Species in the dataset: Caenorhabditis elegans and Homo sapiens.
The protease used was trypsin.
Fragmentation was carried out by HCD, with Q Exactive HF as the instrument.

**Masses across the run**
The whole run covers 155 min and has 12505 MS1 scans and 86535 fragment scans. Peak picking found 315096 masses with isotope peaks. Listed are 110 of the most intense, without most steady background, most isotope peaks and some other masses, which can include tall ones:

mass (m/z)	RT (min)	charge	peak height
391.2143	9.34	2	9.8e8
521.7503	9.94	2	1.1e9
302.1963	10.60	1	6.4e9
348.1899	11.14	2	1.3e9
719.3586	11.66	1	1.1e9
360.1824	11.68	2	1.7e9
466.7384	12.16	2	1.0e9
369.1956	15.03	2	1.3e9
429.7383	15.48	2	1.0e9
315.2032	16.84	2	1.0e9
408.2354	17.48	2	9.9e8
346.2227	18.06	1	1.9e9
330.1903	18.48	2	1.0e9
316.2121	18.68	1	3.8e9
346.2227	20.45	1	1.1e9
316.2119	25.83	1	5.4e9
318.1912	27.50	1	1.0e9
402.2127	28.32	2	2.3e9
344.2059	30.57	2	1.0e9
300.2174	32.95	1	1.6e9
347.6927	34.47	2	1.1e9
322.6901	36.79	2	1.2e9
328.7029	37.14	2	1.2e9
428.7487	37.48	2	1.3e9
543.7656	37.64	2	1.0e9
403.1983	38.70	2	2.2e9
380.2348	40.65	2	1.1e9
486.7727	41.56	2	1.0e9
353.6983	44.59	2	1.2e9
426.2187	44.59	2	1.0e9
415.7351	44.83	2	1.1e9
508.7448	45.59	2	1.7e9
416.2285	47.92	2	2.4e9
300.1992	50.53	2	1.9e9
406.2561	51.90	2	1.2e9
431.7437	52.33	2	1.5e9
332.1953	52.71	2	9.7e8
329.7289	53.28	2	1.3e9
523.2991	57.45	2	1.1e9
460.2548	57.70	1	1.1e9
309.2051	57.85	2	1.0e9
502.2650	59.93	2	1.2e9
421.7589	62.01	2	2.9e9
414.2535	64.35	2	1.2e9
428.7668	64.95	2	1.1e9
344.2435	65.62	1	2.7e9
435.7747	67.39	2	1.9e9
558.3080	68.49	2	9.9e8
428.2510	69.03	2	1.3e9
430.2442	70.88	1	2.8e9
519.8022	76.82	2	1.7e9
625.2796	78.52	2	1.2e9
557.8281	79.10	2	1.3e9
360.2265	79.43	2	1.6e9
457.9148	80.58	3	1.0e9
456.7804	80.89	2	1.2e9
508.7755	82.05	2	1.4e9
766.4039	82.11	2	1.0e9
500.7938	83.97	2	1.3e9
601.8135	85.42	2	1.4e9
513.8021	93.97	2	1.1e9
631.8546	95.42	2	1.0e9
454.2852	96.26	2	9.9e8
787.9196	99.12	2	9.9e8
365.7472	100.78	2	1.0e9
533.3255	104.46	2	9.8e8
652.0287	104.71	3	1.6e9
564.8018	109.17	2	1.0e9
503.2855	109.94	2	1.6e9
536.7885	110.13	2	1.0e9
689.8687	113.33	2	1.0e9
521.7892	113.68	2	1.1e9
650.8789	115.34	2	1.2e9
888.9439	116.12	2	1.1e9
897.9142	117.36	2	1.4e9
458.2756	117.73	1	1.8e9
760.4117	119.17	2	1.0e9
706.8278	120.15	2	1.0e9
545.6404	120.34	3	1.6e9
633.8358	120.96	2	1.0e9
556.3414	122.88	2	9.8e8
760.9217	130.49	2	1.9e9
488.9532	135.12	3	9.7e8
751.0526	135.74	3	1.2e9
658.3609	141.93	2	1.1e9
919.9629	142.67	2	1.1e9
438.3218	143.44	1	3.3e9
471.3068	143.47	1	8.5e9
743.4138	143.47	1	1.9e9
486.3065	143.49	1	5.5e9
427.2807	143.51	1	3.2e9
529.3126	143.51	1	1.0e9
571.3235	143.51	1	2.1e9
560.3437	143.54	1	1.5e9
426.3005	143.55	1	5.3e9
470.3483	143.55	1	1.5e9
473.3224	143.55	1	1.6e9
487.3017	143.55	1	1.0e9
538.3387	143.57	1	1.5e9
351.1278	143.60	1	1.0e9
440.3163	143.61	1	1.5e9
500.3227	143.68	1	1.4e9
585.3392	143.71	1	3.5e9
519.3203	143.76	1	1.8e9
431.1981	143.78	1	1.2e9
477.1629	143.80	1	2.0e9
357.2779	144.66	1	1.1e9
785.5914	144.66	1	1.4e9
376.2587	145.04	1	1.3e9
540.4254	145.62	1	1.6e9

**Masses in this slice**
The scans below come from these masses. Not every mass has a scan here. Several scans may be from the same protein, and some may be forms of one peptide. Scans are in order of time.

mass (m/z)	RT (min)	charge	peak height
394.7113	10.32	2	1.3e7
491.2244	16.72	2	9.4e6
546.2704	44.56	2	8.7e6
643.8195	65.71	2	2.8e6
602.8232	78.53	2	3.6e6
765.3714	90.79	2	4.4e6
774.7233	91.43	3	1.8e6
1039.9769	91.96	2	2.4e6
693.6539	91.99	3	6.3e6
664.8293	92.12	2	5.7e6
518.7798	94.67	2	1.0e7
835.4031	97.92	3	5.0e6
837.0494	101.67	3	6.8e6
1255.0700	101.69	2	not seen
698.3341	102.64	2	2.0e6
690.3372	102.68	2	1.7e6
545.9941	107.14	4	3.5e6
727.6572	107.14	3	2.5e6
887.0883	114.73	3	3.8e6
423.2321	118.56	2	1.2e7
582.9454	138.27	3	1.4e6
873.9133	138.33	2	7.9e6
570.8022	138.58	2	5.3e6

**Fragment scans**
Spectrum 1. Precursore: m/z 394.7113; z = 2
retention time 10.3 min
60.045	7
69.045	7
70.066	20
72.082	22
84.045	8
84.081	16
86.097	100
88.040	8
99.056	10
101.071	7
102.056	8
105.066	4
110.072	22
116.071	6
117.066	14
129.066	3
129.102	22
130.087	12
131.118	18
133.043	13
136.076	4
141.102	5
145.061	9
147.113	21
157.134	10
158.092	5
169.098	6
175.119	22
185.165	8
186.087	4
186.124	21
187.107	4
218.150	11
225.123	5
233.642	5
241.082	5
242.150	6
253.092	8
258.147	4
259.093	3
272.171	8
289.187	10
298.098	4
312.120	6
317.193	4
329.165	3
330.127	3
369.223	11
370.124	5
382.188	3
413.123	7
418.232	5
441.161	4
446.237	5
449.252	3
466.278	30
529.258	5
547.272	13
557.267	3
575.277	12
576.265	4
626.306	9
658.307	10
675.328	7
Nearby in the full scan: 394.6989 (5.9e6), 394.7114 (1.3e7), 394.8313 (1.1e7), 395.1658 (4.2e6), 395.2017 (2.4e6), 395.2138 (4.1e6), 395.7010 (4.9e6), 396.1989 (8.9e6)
Matched peaks: 84.05 [imm(E-H2O)] | 84.08 [imm(K-NH3)] | 86.10 [imm(L/I)] | 101.07 [imm(Q)] | 102.06 [imm(E)] | 129.10 [y(1)-H2O] | 130.09 [y(1)-NH3] | 147.11 [y(1)] | 218.15 [y(2)] | 225.12 [b(2)-NH3] | 242.15 [b(2)] | 289.19 [y(3)] | 312.12 [internal EEA-H2O] | 329.17 [y(6)-H2O++] | 330.13 [internal EEA] | 418.23 [y(4)] | 529.26 [y(5)-H2O] | 547.27 [y(5)] | 658.31 [y(6)-NH3] | 675.33 [y(6)]
Best match: LQEEAAK
Est. probability: 99%

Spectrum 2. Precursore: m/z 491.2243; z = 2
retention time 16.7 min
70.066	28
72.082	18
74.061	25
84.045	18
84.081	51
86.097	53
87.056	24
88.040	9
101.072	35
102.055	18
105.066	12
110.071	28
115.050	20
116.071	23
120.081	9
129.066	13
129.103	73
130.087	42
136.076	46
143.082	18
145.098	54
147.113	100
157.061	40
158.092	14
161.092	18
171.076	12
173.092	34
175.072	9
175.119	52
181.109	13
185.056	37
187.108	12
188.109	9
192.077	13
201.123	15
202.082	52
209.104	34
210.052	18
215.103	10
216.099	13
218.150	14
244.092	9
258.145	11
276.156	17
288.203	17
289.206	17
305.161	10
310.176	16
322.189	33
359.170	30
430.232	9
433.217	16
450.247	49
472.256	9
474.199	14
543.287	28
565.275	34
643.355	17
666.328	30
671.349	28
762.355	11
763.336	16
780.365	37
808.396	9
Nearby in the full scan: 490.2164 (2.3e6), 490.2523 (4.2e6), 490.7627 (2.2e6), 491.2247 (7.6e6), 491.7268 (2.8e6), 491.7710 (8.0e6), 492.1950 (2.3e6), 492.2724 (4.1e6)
Matched peaks: 74.06 [imm(T)] | 84.05 [imm(Q-NH3)] | 87.06 [imm(N)] | 88.04 [imm(D)] | 101.07 [imm(Q)] | 120.08 [imm(F)] | 158.09 [y(1)-NH3] | 175.12 [y(1)] | 185.06 [b(2)-NH3] | 202.08 [b(2)] | 305.16 [y(2)-NH3] | 322.19 [y(2)] | 433.22 [y(3)-NH3] | 450.25 [y(3)] | 565.28 [y(4)] | 666.33 [y(5)] | 762.36 [y(6)-H2O] | 763.34 [y(6)-NH3] | 780.37 [y(6)]
Best match: SNNTDQFR
Est. probability: 99%

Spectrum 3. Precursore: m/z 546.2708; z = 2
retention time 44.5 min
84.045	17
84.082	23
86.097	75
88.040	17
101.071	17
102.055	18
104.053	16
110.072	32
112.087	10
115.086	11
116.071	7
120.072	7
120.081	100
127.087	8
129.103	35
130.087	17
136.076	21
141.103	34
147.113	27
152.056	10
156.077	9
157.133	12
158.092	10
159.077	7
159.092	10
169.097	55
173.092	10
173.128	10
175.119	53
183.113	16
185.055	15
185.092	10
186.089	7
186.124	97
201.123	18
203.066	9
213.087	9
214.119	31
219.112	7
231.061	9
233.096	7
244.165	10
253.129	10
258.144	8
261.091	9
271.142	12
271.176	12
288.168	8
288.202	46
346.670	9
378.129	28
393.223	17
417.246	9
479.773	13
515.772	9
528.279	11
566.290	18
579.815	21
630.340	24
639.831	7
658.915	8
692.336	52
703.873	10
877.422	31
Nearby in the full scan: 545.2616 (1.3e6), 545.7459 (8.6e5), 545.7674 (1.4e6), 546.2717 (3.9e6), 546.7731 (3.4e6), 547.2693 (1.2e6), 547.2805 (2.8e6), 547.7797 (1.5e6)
Matched peaks: 84.05 [imm(Q-NH3)] | 88.04 [imm(D)] | 101.07 [imm(Q)] | 112.09 [imm(R-NH3)] | 120.08 [imm(F)] | 158.09 [y(1)-NH3] | 175.12 [y(1)] | 186.12 [a(2)] | 214.12 [b(2)] | 253.13 [b(3)-H2O] | 271.14 [b(3)] | 346.67 [y(6)++] | 393.22 [y(3)] | 692.34 [y(6)] | 877.42 [y(8)]
Best match: NVGQPSDFAR as its M+1 isotope
Est. probability: 95%

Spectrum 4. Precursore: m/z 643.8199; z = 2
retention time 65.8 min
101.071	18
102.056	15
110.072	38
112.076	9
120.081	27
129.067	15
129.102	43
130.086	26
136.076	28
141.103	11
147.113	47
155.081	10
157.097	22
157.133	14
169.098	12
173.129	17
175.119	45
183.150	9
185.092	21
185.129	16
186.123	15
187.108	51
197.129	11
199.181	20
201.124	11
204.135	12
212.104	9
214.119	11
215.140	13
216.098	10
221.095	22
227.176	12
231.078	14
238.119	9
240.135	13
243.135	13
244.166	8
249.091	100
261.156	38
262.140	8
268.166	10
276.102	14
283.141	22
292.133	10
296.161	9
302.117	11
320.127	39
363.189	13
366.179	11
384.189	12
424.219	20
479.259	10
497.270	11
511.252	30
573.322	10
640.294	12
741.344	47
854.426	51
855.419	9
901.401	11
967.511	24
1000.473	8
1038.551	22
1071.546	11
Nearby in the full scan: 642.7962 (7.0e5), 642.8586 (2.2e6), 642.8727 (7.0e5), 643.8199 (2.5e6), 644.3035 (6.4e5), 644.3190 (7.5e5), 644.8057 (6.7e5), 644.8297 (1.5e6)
Matched peaks: 102.06 [imm(E)] | 129.10 [y(1)-H2O] | 130.09 [y(1)-NH3] | 136.08 [imm(Y)] | 147.11 [y(1)] | 157.13 [internal AI-CO] | 185.09 [b(2)-CH4SO] | 185.13 [internal AI] | 186.12 [y(2)-H2O] | 187.11 [y(2)-NH3] | 197.13 [internal LT-H2O] | 199.18 [internal IL-CO] | 204.14 [y(2)] | 215.14 [internal LT] | 221.10 [a(2)] | 227.18 [internal IL] | 231.08 [b(2)-H2O] | 249.09 [b(2)] | 261.16 [y(3)] | 292.13 [a(3)] | 302.12 [b(3)-H2O] | 320.13 [b(3)] | 424.22 [y(4)] | 511.25 [y(5)] | 640.29 [y(6)] | 741.34 [y(7)] | 854.43 [y(8)] | 967.51 [y(9)] | 1038.55 [y(10)]
Best match: M[Oxidation]TAILTESYGGK
Est. probability: 99%

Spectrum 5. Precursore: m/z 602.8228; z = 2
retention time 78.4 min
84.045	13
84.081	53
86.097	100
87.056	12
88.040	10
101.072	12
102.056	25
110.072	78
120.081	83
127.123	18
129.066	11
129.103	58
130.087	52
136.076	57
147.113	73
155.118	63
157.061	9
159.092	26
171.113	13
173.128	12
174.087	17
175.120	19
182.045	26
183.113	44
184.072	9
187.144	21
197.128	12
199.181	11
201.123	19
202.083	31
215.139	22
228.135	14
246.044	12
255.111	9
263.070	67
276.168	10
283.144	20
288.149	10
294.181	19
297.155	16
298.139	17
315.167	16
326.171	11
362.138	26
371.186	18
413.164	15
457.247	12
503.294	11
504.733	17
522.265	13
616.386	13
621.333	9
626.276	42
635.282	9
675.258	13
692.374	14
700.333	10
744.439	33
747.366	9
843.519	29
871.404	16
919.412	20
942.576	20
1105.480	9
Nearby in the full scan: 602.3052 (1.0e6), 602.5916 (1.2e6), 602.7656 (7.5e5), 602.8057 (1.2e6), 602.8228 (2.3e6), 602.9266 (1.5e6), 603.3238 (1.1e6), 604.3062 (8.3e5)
Matched peaks: 84.05 [imm(Q-NH3)] | 86.10 [imm(L/I)] | 88.04 [a(1)] | 101.07 [imm(Q)] | 175.12 [y(1)] | 263.07 [b(2)] | 276.17 [y(2)] | 298.14 [b(3)-CH4SO] | 362.14 [b(3)] | 503.29 [y(4)] | 616.39 [y(5)] | 744.44 [y(6)] | 843.52 [y(7)] | 942.58 [y(8)]
Best match: DM[Oxidation]VVQLVQTR
Est. probability: 99%

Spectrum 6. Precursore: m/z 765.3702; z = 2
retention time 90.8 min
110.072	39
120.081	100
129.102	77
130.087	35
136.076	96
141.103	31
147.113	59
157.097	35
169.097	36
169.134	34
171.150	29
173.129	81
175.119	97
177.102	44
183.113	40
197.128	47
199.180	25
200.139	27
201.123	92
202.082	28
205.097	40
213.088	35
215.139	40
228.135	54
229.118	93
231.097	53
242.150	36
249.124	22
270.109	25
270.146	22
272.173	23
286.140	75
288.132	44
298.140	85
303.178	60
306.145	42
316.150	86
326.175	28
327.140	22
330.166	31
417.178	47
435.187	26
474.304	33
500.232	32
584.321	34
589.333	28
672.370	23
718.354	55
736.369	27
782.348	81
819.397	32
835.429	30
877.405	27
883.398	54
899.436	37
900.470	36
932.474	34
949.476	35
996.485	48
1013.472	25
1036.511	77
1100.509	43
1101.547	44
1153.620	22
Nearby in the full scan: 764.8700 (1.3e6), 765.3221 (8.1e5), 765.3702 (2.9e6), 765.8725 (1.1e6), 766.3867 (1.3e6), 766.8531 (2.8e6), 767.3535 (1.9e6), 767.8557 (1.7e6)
Matched peaks: 120.08 [imm(F)] | 129.10 [y(1)-H2O] | 130.09 [y(1)-NH3] | 136.08 [imm(Y)] | 147.11 [y(1)] | 177.10 [a(2)] | 205.10 [b(2)] | 288.13 [b(3)-H2O] | 306.15 [b(3)] | 330.17 [internal TEV] | 417.18 [b(4)-H2O] | 435.19 [b(4)] | 718.35 [y(6)-CH4SO] | 782.35 [y(6)] | 819.40 [y(7)-CH4SO] | 883.40 [y(7)] | 996.49 [y(8)]
Best match: GFTEVITPNM[Oxidation]YNK
Est. probability: 99%

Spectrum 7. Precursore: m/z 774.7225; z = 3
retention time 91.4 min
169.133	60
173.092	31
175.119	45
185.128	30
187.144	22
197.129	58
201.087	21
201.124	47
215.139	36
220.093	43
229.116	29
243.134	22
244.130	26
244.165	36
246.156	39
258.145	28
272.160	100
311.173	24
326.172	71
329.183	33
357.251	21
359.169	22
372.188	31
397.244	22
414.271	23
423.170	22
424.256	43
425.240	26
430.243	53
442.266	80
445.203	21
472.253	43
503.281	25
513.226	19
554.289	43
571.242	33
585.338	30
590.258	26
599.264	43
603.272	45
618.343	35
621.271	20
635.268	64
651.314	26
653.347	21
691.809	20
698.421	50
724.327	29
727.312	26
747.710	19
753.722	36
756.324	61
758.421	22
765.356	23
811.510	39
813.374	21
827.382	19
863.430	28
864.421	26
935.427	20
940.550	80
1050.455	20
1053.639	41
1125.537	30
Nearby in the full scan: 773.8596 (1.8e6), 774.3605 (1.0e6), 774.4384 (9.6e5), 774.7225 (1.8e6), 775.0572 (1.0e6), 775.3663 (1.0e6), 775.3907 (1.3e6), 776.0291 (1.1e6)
Matched peaks: 173.09 [a(2)] | 175.12 [y(1)] | 201.09 [b(2)] | 246.16 [y(2)] | 397.24 [y(7)-H2O++] | 472.25 [y(4)] | 571.24 [b(10)++] | 585.34 [y(5)] | 635.27 [b(11)++] | 691.81 [b(12)++] | 698.42 [y(6)] | 756.32 [b(13)++] | 811.51 [y(7)] | 940.55 [y(8)] | 1053.64 [y(9)]
Best match: EAERGEM[Oxidation]HGQQIEIILPEAR
Est. probability: 99%

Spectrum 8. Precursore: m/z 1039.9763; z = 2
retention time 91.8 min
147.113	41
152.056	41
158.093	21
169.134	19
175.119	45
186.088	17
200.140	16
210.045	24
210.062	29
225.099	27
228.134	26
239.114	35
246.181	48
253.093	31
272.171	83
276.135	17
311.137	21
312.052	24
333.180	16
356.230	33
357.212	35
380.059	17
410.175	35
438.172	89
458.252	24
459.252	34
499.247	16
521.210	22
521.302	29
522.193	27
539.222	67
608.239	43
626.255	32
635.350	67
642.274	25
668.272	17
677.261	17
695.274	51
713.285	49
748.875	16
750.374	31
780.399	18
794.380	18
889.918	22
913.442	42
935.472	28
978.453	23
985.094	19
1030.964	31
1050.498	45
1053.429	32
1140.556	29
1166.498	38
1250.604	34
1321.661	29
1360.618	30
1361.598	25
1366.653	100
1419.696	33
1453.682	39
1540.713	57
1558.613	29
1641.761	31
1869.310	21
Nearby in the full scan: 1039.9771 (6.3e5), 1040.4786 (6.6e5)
Matched peaks: 147.11 [y(1)] | 158.09 [a(2)] | 186.09 [b(2)] | 200.14 [internal NI-CO] | 225.10 [internal DH-CO] | 228.13 [internal NI] | 239.11 [internal HT] | 246.18 [y(2)] | 253.09 [internal DH] | 276.14 [internal FQ] | 356.23 [y(3)-H2O] | 357.21 [y(3)-NH3] | 410.18 [a(4)] | 438.17 [b(4)] | 521.21 [b(5)-H2O] | 521.30 [y(4)] | 522.19 [b(5)-NH3] | 539.22 [b(5)] | 608.24 [b(6)-H2O] | 626.26 [b(6)] | 635.35 [y(5)] | 695.27 [b(7)-H2O] | 713.29 [b(7)] | 750.37 [y(6)] | 889.92 [y(15)++] | 913.44 [y(7)] | 1030.96 [parent-H2O++] | 1053.43 [b(10)] | 1140.56 [y(9)] | 1166.50 [b(11)] | 1366.65 [y(11)] | 1453.68 [y(12)] | 1540.71 [y(13)] | 1558.61 [b(14)] | 1641.76 [y(14)]
Best match: NADHTSSPENIYDNFQVK
Est. probability: 99%

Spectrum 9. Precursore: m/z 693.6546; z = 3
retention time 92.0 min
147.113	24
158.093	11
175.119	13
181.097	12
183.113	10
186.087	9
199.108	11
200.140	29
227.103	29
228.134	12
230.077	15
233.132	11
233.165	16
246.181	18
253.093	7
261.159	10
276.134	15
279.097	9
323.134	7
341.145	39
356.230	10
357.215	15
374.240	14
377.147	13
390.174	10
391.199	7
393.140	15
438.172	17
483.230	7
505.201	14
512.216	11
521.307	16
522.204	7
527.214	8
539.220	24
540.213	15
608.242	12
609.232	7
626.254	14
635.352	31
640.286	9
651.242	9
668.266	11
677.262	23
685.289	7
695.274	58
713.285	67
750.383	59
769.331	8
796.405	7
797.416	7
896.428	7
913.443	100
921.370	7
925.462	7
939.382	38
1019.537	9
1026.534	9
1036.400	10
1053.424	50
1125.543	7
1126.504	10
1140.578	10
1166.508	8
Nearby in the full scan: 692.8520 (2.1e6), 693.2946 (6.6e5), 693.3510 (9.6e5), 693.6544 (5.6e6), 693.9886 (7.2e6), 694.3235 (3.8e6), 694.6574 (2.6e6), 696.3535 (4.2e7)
Same neutral mass as scan 8, in a different charge state and at about the same time. Recurring here: scan 8's b(11), y(1), y(2), y(4), y(5), y(6), y(7) and y(9).
Matched peaks: 147.11 [y(1)] | 158.09 [a(2)] | 186.09 [b(2)] | 199.11 [internal PE-CO] | 200.14 [internal NI-CO] | 227.10 [internal PE] | 228.13 [internal NI] | 230.08 [internal DN] | 246.18 [y(2)] | 253.09 [internal DH] | 261.16 [y(4)++] | 276.13 [internal FQ] | 279.10 [internal YD] | 323.13 [internal PEN-H2O] | 341.15 [internal PEN] | 356.23 [y(3)-H2O] | 357.22 [y(3)-NH3] | 374.24 [y(3)] | 377.15 [internal DNF] | 391.20 [internal NIY] | 393.14 [internal YDN] | 438.17 [b(4)] | 505.20 [internal DNFQ] | 521.31 [y(4)] | 527.21 [b(10)++] | 539.22 [b(5)] | 540.21 [internal YDNF] | 608.24 [b(6)-H2O] | 609.23 [b(6)-NH3] | 626.25 [b(6)] | 635.35 [y(5)] | 685.29 [a(7)] | 695.27 [b(7)-H2O] | 713.29 [b(7)] | 750.38 [y(6)] | 913.44 [y(7)] | 921.37 [b(9)-H2O] | 939.38 [b(9)] | 1026.53 [y(8)] | 1036.40 [b(10)-NH3] | 1053.42 [b(10)] | 1140.58 [y(9)] | 1166.51 [b(11)]
Best match: NADHTSSPENIYDNFQVK
Est. probability: 99%

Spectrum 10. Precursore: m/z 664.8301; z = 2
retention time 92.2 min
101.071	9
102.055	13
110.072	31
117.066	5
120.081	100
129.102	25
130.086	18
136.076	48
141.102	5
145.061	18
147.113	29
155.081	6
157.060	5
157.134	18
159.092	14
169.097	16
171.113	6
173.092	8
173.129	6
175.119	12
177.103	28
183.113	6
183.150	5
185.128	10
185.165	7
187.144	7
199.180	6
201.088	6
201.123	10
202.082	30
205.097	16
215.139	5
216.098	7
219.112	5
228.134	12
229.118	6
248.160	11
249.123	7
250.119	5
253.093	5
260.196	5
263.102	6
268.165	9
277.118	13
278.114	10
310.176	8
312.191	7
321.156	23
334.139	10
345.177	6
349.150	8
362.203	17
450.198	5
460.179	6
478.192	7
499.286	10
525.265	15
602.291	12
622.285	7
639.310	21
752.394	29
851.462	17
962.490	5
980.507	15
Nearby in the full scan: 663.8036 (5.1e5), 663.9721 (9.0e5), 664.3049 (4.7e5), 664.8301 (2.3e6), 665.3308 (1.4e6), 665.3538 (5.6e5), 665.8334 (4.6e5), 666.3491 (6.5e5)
Matched peaks: 102.06 [imm(E)] | 117.07 [a(2)] | 120.08 [imm(F)] | 129.10 [y(1)-H2O] | 130.09 [y(1)-NH3] | 136.08 [imm(Y)] | 145.06 [b(2)] | 147.11 [y(1)] | 177.10 [internal GF-CO] | 201.12 [internal EV-CO] | 202.08 [b(3)] | 205.10 [internal GF] | 216.10 [internal NT] | 228.13 [internal LN] | 229.12 [internal EV] | 248.16 [y(2)] | 249.12 [internal FE-CO] | 250.12 [internal NY-CO] | 277.12 [internal FE] | 278.11 [internal NY] | 321.16 [a(4)] | 334.14 [internal GFE] | 345.18 [y(3)-NH3] | 349.15 [b(4)] | 362.20 [y(3)] | 450.20 [a(5)] | 460.18 [b(5)-H2O] | 478.19 [b(5)] | 525.27 [y(4)] | 622.29 [y(5)-NH3] | 639.31 [y(5)] | 752.39 [y(6)] | 851.46 [y(7)] | 962.49 [y(8)-H2O] | 980.51 [y(8)]
Best match: SGGFEVLNYNTK
Est. probability: 99%

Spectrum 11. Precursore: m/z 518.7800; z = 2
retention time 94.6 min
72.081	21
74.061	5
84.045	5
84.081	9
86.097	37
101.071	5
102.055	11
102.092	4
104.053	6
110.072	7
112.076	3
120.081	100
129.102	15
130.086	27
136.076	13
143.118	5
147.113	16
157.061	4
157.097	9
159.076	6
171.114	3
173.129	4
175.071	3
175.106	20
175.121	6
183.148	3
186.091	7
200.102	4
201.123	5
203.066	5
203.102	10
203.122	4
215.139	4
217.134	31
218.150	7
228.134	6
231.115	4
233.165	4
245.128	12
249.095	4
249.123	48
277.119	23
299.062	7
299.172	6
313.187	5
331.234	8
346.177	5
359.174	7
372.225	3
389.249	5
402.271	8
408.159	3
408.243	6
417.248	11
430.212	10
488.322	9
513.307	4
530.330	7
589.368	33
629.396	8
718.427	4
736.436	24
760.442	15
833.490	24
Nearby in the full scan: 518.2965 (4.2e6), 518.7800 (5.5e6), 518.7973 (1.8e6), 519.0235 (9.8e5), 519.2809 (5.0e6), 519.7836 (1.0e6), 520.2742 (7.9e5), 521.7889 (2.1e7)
Matched peaks: 72.08 [imm(V)] | 84.05 [imm(E-H2O)] | 84.08 [imm(K-NH3)] | 86.10 [imm(L/I)] | 101.07 [imm(Q)] | 102.06 [imm(E)] | 104.05 [imm(M)] | 120.08 [imm(F)] | 129.10 [y(1)-H2O] | 130.09 [y(1)-NH3] | 147.11 [y(1)] | 200.10 [internal QA] | 201.12 [y(2)-NH3] | 203.12 [internal MV-CO] | 218.15 [y(2)] | 228.13 [internal VQ] | 231.12 [internal MV] | 249.12 [a(2)] | 277.12 [b(2)] | 299.17 [internal VQA] | 313.19 [internal QAL] | 331.23 [y(3)] | 359.17 [internal MVQ] | 402.27 [y(4)] | 408.16 [b(3)] | 430.21 [internal MVQA] | 513.31 [y(5)-NH3] | 530.33 [y(5)] | 629.40 [y(6)] | 760.44 [y(7)]
Best match: FEMVQALAK
Est. probability: 99%

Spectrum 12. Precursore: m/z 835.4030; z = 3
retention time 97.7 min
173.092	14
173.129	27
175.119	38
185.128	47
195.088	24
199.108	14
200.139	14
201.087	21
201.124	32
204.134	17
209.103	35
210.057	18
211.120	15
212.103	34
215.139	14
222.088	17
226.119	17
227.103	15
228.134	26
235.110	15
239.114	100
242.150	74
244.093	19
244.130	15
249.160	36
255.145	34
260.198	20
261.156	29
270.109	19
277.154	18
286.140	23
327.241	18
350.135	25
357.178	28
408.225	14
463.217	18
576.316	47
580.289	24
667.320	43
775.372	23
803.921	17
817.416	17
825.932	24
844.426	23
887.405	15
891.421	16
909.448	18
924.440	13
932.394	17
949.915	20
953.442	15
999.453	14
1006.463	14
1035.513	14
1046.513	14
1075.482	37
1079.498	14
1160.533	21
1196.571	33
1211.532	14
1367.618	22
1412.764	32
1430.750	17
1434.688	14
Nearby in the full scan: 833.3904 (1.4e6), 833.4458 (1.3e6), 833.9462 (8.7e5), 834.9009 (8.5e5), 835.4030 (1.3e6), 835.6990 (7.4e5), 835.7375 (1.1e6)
Matched peaks: 185.13 [b(2)] | 242.15 [b(3)] | 255.15 [y(2)] | 286.14 [internal GLD] | 357.18 [internal DQL] | 580.29 [y(5)] | 667.32 [y(6)] | 775.37 [y(14)++] | 891.42 [y(8)-H2O] | 909.45 [y(8)] | 953.44 [y(17)++] | 1075.48 [y(19)++] | 1160.53 [y(21)++] | 1196.57 [y(11)] | 1434.69 [y(13)]
Best match: LAGLDEDQLDTHSTVEISHSTHV
Est. probability: 99%

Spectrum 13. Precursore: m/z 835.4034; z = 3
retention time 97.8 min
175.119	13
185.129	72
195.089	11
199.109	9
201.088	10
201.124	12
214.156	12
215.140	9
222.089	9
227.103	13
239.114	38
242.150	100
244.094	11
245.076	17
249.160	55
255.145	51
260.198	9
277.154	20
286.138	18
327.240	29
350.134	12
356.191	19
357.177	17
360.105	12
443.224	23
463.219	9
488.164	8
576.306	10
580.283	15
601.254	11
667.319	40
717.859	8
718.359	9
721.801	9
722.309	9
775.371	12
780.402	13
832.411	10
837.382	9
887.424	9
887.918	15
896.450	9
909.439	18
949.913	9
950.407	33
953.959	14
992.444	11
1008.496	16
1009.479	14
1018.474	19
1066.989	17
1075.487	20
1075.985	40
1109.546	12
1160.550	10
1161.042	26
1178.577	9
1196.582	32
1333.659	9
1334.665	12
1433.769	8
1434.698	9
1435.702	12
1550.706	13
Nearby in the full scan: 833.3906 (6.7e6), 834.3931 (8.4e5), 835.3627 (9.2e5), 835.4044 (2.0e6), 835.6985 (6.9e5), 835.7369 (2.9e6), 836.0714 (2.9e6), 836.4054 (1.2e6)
The same precursor as scan 12 and at about the same time. Recurring here: scan 12's y(5), y(6), y(8), y(11), y(13), y(14)++, y(19)++ and y(21)++.
Matched peaks: 185.13 [b(2)] | 201.12 [internal TV] | 214.16 [a(3)] | 239.11 [internal TH] | 242.15 [b(3)] | 244.09 [internal DQ] | 245.08 [internal DE] | 255.15 [y(2)] | 286.14 [internal GLD] | 356.19 [y(3)] | 357.18 [internal DQL] | 360.11 [internal DED] | 443.22 [y(4)] | 488.16 [internal DEDQ] | 580.28 [y(5)] | 667.32 [y(6)] | 717.86 [y(13)++] | 718.36 [y(13)++ iso1] | 775.37 [y(14)++] | 780.40 [y(7)] | 887.42 [y(16)-NH3++] | 887.92 [y(16)-NH3++ iso1] | 909.44 [y(8)] | 953.96 [b(18)-H2O++] | 1008.50 [y(9)] | 1066.99 [y(19)-NH3++] | 1075.49 [y(19)++] | 1075.99 [y(19)++ iso1] | 1109.55 [y(10)] | 1160.55 [y(21)++] | 1178.58 [y(11)-H2O] | 1196.58 [y(11)] | 1333.66 [y(12)] | 1334.67 [y(12) iso1] | 1434.70 [y(13)] | 1435.70 [y(13) iso1]
Best match: LAGLDEDQLDTHSTVEISHSTHV
Est. probability: 99%

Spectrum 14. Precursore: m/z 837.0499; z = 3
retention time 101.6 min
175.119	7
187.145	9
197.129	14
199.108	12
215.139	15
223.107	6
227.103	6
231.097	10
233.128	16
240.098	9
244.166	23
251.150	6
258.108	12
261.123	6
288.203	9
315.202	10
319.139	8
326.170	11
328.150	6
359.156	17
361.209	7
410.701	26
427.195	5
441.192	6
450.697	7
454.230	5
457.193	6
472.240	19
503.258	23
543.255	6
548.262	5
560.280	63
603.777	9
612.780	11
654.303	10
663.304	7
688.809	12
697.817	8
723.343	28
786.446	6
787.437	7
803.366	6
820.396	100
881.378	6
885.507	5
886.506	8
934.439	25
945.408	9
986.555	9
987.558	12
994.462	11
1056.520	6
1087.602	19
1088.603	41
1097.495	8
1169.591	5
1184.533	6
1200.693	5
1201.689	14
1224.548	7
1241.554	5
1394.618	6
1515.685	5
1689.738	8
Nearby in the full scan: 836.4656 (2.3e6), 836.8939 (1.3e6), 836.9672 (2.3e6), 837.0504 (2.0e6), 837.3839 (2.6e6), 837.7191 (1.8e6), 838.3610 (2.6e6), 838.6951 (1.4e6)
Matched peaks: 175.12 [y(1)] | 199.11 [b(2)] | 227.10 [internal PE] | 231.10 [internal ET] | 233.13 [internal PY-CO] | 251.15 [internal HL] | 261.12 [internal PY] | 328.15 [b(3)] | 410.70 [y(8)++] | 441.19 [b(7)++] | 457.19 [b(4)] | 503.26 [y(5)] | 543.26 [y(6)-NH3] | 548.26 [b(9)++] | 560.28 [y(6)] | 603.78 [b(10)-H2O++] | 612.78 [b(10)++] | 654.30 [b(11)-H2O++] | 663.30 [b(11)++] | 697.82 [b(12)-H2O++] | 723.34 [y(7)] | 803.37 [y(8)-NH3] | 820.40 [y(8)] | 881.38 [b(7)] | 934.44 [y(9)] | 994.46 [b(8)] | 1097.50 [y(10)] | 1184.53 [y(11)] | 1224.55 [b(10)] | 1394.62 [b(12)-H2O] | 1515.69 [y(14)] | 1689.74 [b(14)]
Best match: TPEETWHLTETSYNPYGPSSGR
Est. probability: 99%
Probably co-isolated: ITEQITTVQTELAPK, 2+, precursor 836.47. Ions: 215.14 [b(2)] | 244.17 [y(2)] | 315.20 [y(3)] | 472.24 [b(4)] | 885.51 [y(8)] | 986.56 [y(9)] | 1087.60 [y(10)]

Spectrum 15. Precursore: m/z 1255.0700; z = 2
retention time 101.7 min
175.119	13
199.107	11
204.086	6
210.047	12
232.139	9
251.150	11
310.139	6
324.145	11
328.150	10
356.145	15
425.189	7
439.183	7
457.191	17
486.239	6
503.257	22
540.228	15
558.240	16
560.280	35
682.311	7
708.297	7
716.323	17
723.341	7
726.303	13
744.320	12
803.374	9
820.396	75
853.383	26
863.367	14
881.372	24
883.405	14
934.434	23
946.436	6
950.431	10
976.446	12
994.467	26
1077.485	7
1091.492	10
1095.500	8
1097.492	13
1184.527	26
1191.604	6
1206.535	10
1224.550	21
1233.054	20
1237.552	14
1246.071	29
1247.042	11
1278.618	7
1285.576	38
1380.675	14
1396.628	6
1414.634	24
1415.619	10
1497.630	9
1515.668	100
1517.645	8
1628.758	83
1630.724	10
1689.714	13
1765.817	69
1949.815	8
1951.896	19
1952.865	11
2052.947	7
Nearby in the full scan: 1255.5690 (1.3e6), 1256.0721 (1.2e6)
Same neutral mass as scan 14, in a different charge state and at about the same time. The peaks in common include that scan's y(5), y(6), y(7), y(8), y(9), y(10), y(11) and y(14).
Matched peaks: 175.12 [y(1)] | 199.11 [b(2)] | 232.14 [y(2)] | 251.15 [internal HL] | 310.14 [b(3)-H2O] | 324.15 [internal WH] | 328.15 [b(3)] | 356.15 [internal PEE] | 425.19 [internal TWH] | 439.18 [b(4)-H2O] | 457.19 [b(4)] | 486.24 [y(5)-NH3] | 503.26 [y(5)] | 540.23 [b(5)-H2O] | 558.24 [b(5)] | 560.28 [y(6)] | 716.32 [a(6)] | 723.34 [y(7)] | 726.30 [b(6)-H2O] | 744.32 [b(6)] | 803.37 [y(8)-NH3] | 820.40 [y(8)] | 853.38 [a(7)] | 863.37 [b(7)-H2O] | 881.37 [b(7)] | 883.41 [y(16)++] | 934.43 [y(9)] | 976.45 [y(17)++] | 994.47 [b(8)] | 1077.49 [b(9)-H2O] | 1091.49 [y(19)++] | 1095.50 [b(9)] | 1097.49 [y(10)] | 1184.53 [y(11)] | 1206.54 [b(10)-H2O] | 1224.55 [b(10)] | 1246.07 [parent-H2O++] | 1285.58 [y(12)] | 1396.63 [y(13)-H2O] | 1414.63 [y(13)] | 1515.67 [y(14)] | 1628.76 [y(15)] | 1689.71 [b(14)] | 1765.82 [y(16)] | 1951.90 [y(17)] | 2052.95 [y(18)]
Best match: TPEETWHLTETSYNPYGPSSGR
Est. probability: 99%

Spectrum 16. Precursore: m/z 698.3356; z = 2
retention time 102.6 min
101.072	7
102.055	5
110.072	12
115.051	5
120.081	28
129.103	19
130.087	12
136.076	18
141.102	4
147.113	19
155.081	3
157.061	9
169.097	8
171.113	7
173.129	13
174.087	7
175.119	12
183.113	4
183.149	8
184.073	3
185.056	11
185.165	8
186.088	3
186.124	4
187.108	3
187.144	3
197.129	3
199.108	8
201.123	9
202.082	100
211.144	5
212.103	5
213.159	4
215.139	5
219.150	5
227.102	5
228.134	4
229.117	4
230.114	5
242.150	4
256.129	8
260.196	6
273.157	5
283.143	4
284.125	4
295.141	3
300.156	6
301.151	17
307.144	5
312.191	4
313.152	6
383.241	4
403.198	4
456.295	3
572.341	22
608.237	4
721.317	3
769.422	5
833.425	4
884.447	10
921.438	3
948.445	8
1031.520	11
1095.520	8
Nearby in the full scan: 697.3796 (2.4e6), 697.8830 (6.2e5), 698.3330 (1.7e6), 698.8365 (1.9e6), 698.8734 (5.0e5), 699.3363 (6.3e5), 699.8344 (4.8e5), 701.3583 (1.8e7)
Matched peaks: 120.08 [imm(F)] | 129.10 [y(1)-H2O] | 130.09 [y(1)-NH3] | 147.11 [y(1)] | 174.09 [a(2)] | 184.07 [b(2)-H2O] | 185.06 [b(2)-NH3] | 187.14 [internal TL-CO] | 197.13 [internal TL-H2O] | 202.08 [b(2)] | 212.10 [internal PN] | 215.14 [internal TL] | 260.20 [y(2)] | 273.16 [a(3)] | 283.14 [b(3)-H2O] | 284.13 [b(3)-NH3] | 295.14 [internal PNT-H2O] | 301.15 [b(3)] | 313.15 [internal PNT] | 572.34 [y(5)] | 769.42 [y(7)-CH4SO] | 833.43 [y(7)] | 884.45 [y(8)-CH4SO] | 948.45 [y(8)] | 1031.52 [y(9)-CH4SO] | 1095.52 [y(9)]
Best match: SNVFDNM[Oxidation]PNTLK
Est. probability: 99%

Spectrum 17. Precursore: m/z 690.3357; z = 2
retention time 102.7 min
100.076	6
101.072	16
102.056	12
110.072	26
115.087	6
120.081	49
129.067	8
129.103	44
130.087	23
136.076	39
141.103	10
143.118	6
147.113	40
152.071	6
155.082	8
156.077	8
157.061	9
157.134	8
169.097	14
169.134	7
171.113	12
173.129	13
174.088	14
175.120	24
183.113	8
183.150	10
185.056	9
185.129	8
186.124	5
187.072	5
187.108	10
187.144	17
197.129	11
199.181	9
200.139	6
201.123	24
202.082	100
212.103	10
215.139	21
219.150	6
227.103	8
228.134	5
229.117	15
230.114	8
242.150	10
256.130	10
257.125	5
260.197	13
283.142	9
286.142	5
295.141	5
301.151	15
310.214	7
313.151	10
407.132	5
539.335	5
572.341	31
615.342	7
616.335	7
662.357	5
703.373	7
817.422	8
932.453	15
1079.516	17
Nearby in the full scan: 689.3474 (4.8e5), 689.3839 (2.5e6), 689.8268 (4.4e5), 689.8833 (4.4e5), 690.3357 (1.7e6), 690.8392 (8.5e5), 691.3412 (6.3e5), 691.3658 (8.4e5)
Relative to scan 16, the neutral mass is about 16.00 Da lighter. The peaks in common include that scan's b(2), b(3), y(1), y(2) and y(5). Moved by the same mass: that scan's y(7) to 817.42, y(8) to 932.45, y(9) to 1079.52.
Matched peaks: 120.08 [imm(F)] | 129.10 [y(1)-H2O] | 130.09 [y(1)-NH3] | 147.11 [y(1)] | 174.09 [a(2)] | 185.06 [b(2)-NH3] | 202.08 [b(2)] | 260.20 [y(2)] | 283.14 [b(3)-H2O] | 295.14 [internal PNT-H2O] | 301.15 [b(3)] | 313.15 [internal PNT] | 572.34 [y(5)] | 817.42 [y(7)] | 932.45 [y(8)] | 1079.52 [y(9)]
Best match: SNVFDNMPNTLK
Est. probability: 99%

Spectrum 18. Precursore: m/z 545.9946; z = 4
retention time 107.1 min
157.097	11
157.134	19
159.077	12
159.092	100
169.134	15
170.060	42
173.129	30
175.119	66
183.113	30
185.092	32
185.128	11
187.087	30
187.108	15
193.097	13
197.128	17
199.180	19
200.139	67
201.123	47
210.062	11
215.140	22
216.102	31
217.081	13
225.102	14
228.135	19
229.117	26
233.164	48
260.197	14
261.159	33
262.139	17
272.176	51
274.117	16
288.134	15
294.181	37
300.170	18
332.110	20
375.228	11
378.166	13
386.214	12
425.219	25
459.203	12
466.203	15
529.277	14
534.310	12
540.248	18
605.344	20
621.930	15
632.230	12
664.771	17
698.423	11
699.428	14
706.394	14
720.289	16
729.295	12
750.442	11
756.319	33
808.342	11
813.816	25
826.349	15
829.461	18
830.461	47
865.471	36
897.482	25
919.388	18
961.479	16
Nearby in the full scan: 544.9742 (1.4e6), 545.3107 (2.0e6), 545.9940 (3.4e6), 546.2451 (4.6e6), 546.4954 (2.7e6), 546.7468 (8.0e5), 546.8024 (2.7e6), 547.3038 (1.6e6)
Matched peaks: 159.09 [imm(W)] | 272.18 [a(2)] | 294.18 [y(2)] | 300.17 [b(2)] | 332.11 [internal SED] | 425.22 [y(3)] | 540.25 [y(4)] | 756.32 [y(6)] | 826.35 [y(13)++] | 919.39 [y(7)]
Best match: LWETSGHWQHYSEDMFK
Est. probability: 90%

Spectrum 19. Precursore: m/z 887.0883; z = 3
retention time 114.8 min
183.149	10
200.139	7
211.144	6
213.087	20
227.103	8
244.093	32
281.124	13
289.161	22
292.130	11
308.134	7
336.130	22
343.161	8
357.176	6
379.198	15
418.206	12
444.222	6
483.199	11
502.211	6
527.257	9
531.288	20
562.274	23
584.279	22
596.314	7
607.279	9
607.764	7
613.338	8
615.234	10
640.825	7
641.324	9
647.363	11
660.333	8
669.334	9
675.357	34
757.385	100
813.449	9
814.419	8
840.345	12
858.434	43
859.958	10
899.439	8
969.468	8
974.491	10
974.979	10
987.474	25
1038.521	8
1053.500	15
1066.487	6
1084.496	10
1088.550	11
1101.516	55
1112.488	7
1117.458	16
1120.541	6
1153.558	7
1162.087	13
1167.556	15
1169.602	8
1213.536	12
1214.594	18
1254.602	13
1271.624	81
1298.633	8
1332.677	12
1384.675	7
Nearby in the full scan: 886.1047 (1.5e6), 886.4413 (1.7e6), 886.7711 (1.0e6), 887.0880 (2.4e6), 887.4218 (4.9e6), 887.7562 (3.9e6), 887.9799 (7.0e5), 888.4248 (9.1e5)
Matched peaks: 502.21 [b(8)++] | 596.31 [y(5)-NH3] | 607.76 [b(10)++] | 613.34 [y(5)] | 615.23 [b(5)] | 813.45 [y(7)] | 840.35 [b(7)] | 974.49 [y(16)++] | 1117.46 [b(9)] | 1167.56 [y(19)-H2O++] | 1169.60 [y(10)] | 1332.68 [y(11)]
Best match: HIGM[Oxidation]C[Carbamidomethyl]PQYNPLYDQLTVSEHLK
Est. probability: 75%
Next best: anything else, probability 25%

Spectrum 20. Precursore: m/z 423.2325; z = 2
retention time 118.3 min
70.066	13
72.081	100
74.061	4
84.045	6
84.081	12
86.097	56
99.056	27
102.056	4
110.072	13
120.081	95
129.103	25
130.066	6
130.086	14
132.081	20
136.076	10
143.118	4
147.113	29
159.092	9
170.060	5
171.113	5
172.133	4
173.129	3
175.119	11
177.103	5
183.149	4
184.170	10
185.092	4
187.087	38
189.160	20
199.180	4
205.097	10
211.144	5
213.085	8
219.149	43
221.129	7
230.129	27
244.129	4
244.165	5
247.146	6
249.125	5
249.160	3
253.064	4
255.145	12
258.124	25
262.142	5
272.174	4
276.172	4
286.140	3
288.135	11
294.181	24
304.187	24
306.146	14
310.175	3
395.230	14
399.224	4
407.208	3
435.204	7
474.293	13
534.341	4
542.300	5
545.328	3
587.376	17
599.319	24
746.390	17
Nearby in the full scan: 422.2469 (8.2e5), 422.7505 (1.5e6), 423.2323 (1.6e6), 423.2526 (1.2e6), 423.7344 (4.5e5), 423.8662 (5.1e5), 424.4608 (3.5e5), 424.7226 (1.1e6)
Matched peaks: 72.08 [imm(V)] | 74.06 [imm(T)] | 84.08 [imm(K-NH3)] | 120.08 [imm(F)] | 129.10 [y(1)-H2O] | 130.09 [y(1)-NH3] | 147.11 [y(1)] | 177.10 [internal FG-CO] | 205.10 [internal FG] | 219.15 [a(2)] | 221.13 [internal FT-CO] | 247.15 [b(2)] | 249.13 [internal FT] | 276.17 [a(3)] | 288.14 [internal GFT-H2O] | 294.18 [y(2)] | 306.15 [internal GFT] | 395.23 [y(3)] | 542.30 [y(4)] | 599.32 [y(5)] | 746.39 [y(6)]
Best match: VFGFTFK
Est. probability: 99%

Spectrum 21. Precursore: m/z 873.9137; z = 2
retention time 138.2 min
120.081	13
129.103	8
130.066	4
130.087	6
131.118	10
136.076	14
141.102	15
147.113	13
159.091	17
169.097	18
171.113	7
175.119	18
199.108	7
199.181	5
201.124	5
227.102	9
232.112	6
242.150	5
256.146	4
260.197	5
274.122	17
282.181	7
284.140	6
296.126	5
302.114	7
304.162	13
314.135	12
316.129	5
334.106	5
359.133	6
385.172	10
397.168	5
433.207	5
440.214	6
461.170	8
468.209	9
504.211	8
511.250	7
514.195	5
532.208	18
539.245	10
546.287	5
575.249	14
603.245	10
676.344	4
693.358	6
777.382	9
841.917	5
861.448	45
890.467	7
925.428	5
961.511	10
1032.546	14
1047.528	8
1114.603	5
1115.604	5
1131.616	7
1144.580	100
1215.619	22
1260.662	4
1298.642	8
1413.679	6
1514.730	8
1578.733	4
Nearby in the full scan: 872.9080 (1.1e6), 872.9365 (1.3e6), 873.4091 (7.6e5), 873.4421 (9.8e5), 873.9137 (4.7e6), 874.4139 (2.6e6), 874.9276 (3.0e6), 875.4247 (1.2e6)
Matched peaks: 120.08 [imm(F)] | 141.10 [a(2)] | 159.09 [imm(W)] | 169.10 [b(2)] | 171.11 [internal PT-CO] | 175.12 [y(1)] | 199.11 [internal PT] | 242.15 [a(3)] | 256.15 [internal PW-CO] | 284.14 [internal PW] | 296.13 [internal PTD-H2O] | 304.16 [y(2)] | 314.14 [internal PTD] | 334.11 [internal DM[Oxidation]A] | 385.17 [b(4)] | 433.21 [y(3)] | 461.17 [internal PTDM[Oxidation]] | 468.21 [b(5)-CH4SO] | 504.21 [a(5)] | 514.20 [b(5)-H2O] | 532.21 [b(5)] | 539.25 [b(6)-CH4SO] | 546.29 [y(4)] | 575.25 [a(6)] | 603.25 [b(6)] | 693.36 [y(5)] | 841.92 [parent-CH4SO++] | 861.45 [y(7)] | 1047.53 [y(8)] | 1144.58 [y(9)] | 1215.62 [y(10)] | 1413.68 [y(12)-CH4SO] | 1514.73 [y(13)-CH4SO] | 1578.73 [y(13)]
Best match: APTDM[Oxidation]APWPAFIEER
Est. probability: 99%

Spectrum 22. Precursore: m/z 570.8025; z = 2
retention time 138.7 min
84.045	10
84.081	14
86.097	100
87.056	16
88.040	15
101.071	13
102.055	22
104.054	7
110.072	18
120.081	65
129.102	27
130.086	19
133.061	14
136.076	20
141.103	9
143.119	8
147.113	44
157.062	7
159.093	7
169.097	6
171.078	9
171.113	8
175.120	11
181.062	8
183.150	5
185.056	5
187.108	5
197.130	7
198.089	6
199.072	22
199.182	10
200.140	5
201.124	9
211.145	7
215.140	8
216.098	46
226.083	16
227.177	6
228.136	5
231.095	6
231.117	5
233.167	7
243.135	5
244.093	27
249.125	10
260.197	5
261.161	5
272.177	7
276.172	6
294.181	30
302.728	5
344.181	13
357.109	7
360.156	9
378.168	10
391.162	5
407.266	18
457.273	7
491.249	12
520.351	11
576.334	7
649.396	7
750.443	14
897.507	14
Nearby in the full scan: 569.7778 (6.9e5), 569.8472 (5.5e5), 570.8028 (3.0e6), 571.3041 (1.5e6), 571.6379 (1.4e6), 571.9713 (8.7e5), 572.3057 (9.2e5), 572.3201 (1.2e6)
Matched peaks: 84.05 [imm(E-H2O)] | 84.08 [imm(K-NH3)] | 86.10 [imm(L/I)] | 87.06 [a(1)] | 102.06 [imm(E)] | 120.08 [imm(F)] | 129.10 [y(1)-H2O] | 130.09 [y(1)-NH3] | 147.11 [y(1)] | 199.18 [internal IL-CO] | 215.14 [internal EI-CO] | 216.10 [a(2)] | 226.08 [b(2)-H2O] | 227.18 [internal IL] | 233.17 [internal LF-CO] | 243.14 [internal EI] | 244.09 [b(2)] | 249.13 [internal FT] | 261.16 [internal LF] | 276.17 [y(2)-H2O] | 294.18 [y(2)] | 344.18 [internal TEI] | 360.16 [internal EFT-H2O] | 378.17 [internal EFT] | 391.16 [b(3)] | 407.27 [y(3)] | 491.25 [internal FTEI] | 520.35 [y(4)] | 649.40 [y(5)] | 750.44 [y(6)] | 897.51 [y(7)]
Best match: NEFTEILFK
Est. probability: 99%

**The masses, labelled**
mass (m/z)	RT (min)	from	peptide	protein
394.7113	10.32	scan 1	LQEEAAK	tars-1
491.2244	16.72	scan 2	SNNTDQFR	a variant or close relative of ced-7
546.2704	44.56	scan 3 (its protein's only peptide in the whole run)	NVGQPSDFAR as its M+1 isotope	pch-2 (rests on one peptide)
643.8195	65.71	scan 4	M[Oxidation]TAILTESYGGK	tars-1
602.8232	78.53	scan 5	DM[Oxidation]VVQLVQTR	ced-7
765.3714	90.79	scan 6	GFTEVITPNM[Oxidation]YNK	tars-1
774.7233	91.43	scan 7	EAERGEM[Oxidation]HGQQIEIILPEAR	ced-7
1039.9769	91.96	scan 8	NADHTSSPENIYDNFQVK	ced-7
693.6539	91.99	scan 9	NADHTSSPENIYDNFQVK	ced-7
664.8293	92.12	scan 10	SGGFEVLNYNTK	ced-7
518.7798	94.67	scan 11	FEMVQALAK	ced-7
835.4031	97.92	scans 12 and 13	LAGLDEDQLDTHSTVEISHSTHV	ced-7
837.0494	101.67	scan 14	TPEETWHLTETSYNPYGPSSGR	ced-7
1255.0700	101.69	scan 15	TPEETWHLTETSYNPYGPSSGR	ced-7
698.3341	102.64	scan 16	SNVFDNM[Oxidation]PNTLK	ced-7
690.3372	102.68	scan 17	SNVFDNMPNTLK	ced-7
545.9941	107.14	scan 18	LWETSGHWQHYSEDMFK	tars-1
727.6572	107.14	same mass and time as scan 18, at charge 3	LWETSGHWQHYSEDMFK	tars-1
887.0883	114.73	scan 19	HIGM[Oxidation]C[Carbamidomethyl]PQYNPLYDQLTVSEHLK (uncertain)	ced-7, if the peptide is right
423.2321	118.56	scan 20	VFGFTFK	tars-1
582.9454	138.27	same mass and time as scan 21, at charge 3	APTDM[Oxidation]APWPAFIEER	tars-1
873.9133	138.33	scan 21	APTDM[Oxidation]APWPAFIEER	tars-1
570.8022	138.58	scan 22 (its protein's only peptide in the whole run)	NEFTEILFK	pch-2 (rests on one peptide)

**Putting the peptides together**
- Scans 1, 4, 6, 18, 20 and 21: 6 peptides of Threonine--tRNA ligase, cytoplasmic (tars-1, P52709). These scans cover residues 45-59, 313-319, 367-379, 381-397, 489-495 and 599-610 of its 725 residues.
- Scans 2, 5, 7, 8, 9, 10, 11, 12, 13, 14, 15, 16 and 17: 9 peptides of ABC transporter ced-7 (ced-7, P34358) or of its close relatives. Scan 19 may belong here too.
- Scans 3 and 22: 2 peptides of Putative pachytene checkpoint protein 2 (pch-2, Q09535). These scans cover residues 318-327 and 366-374 of its 424 residues.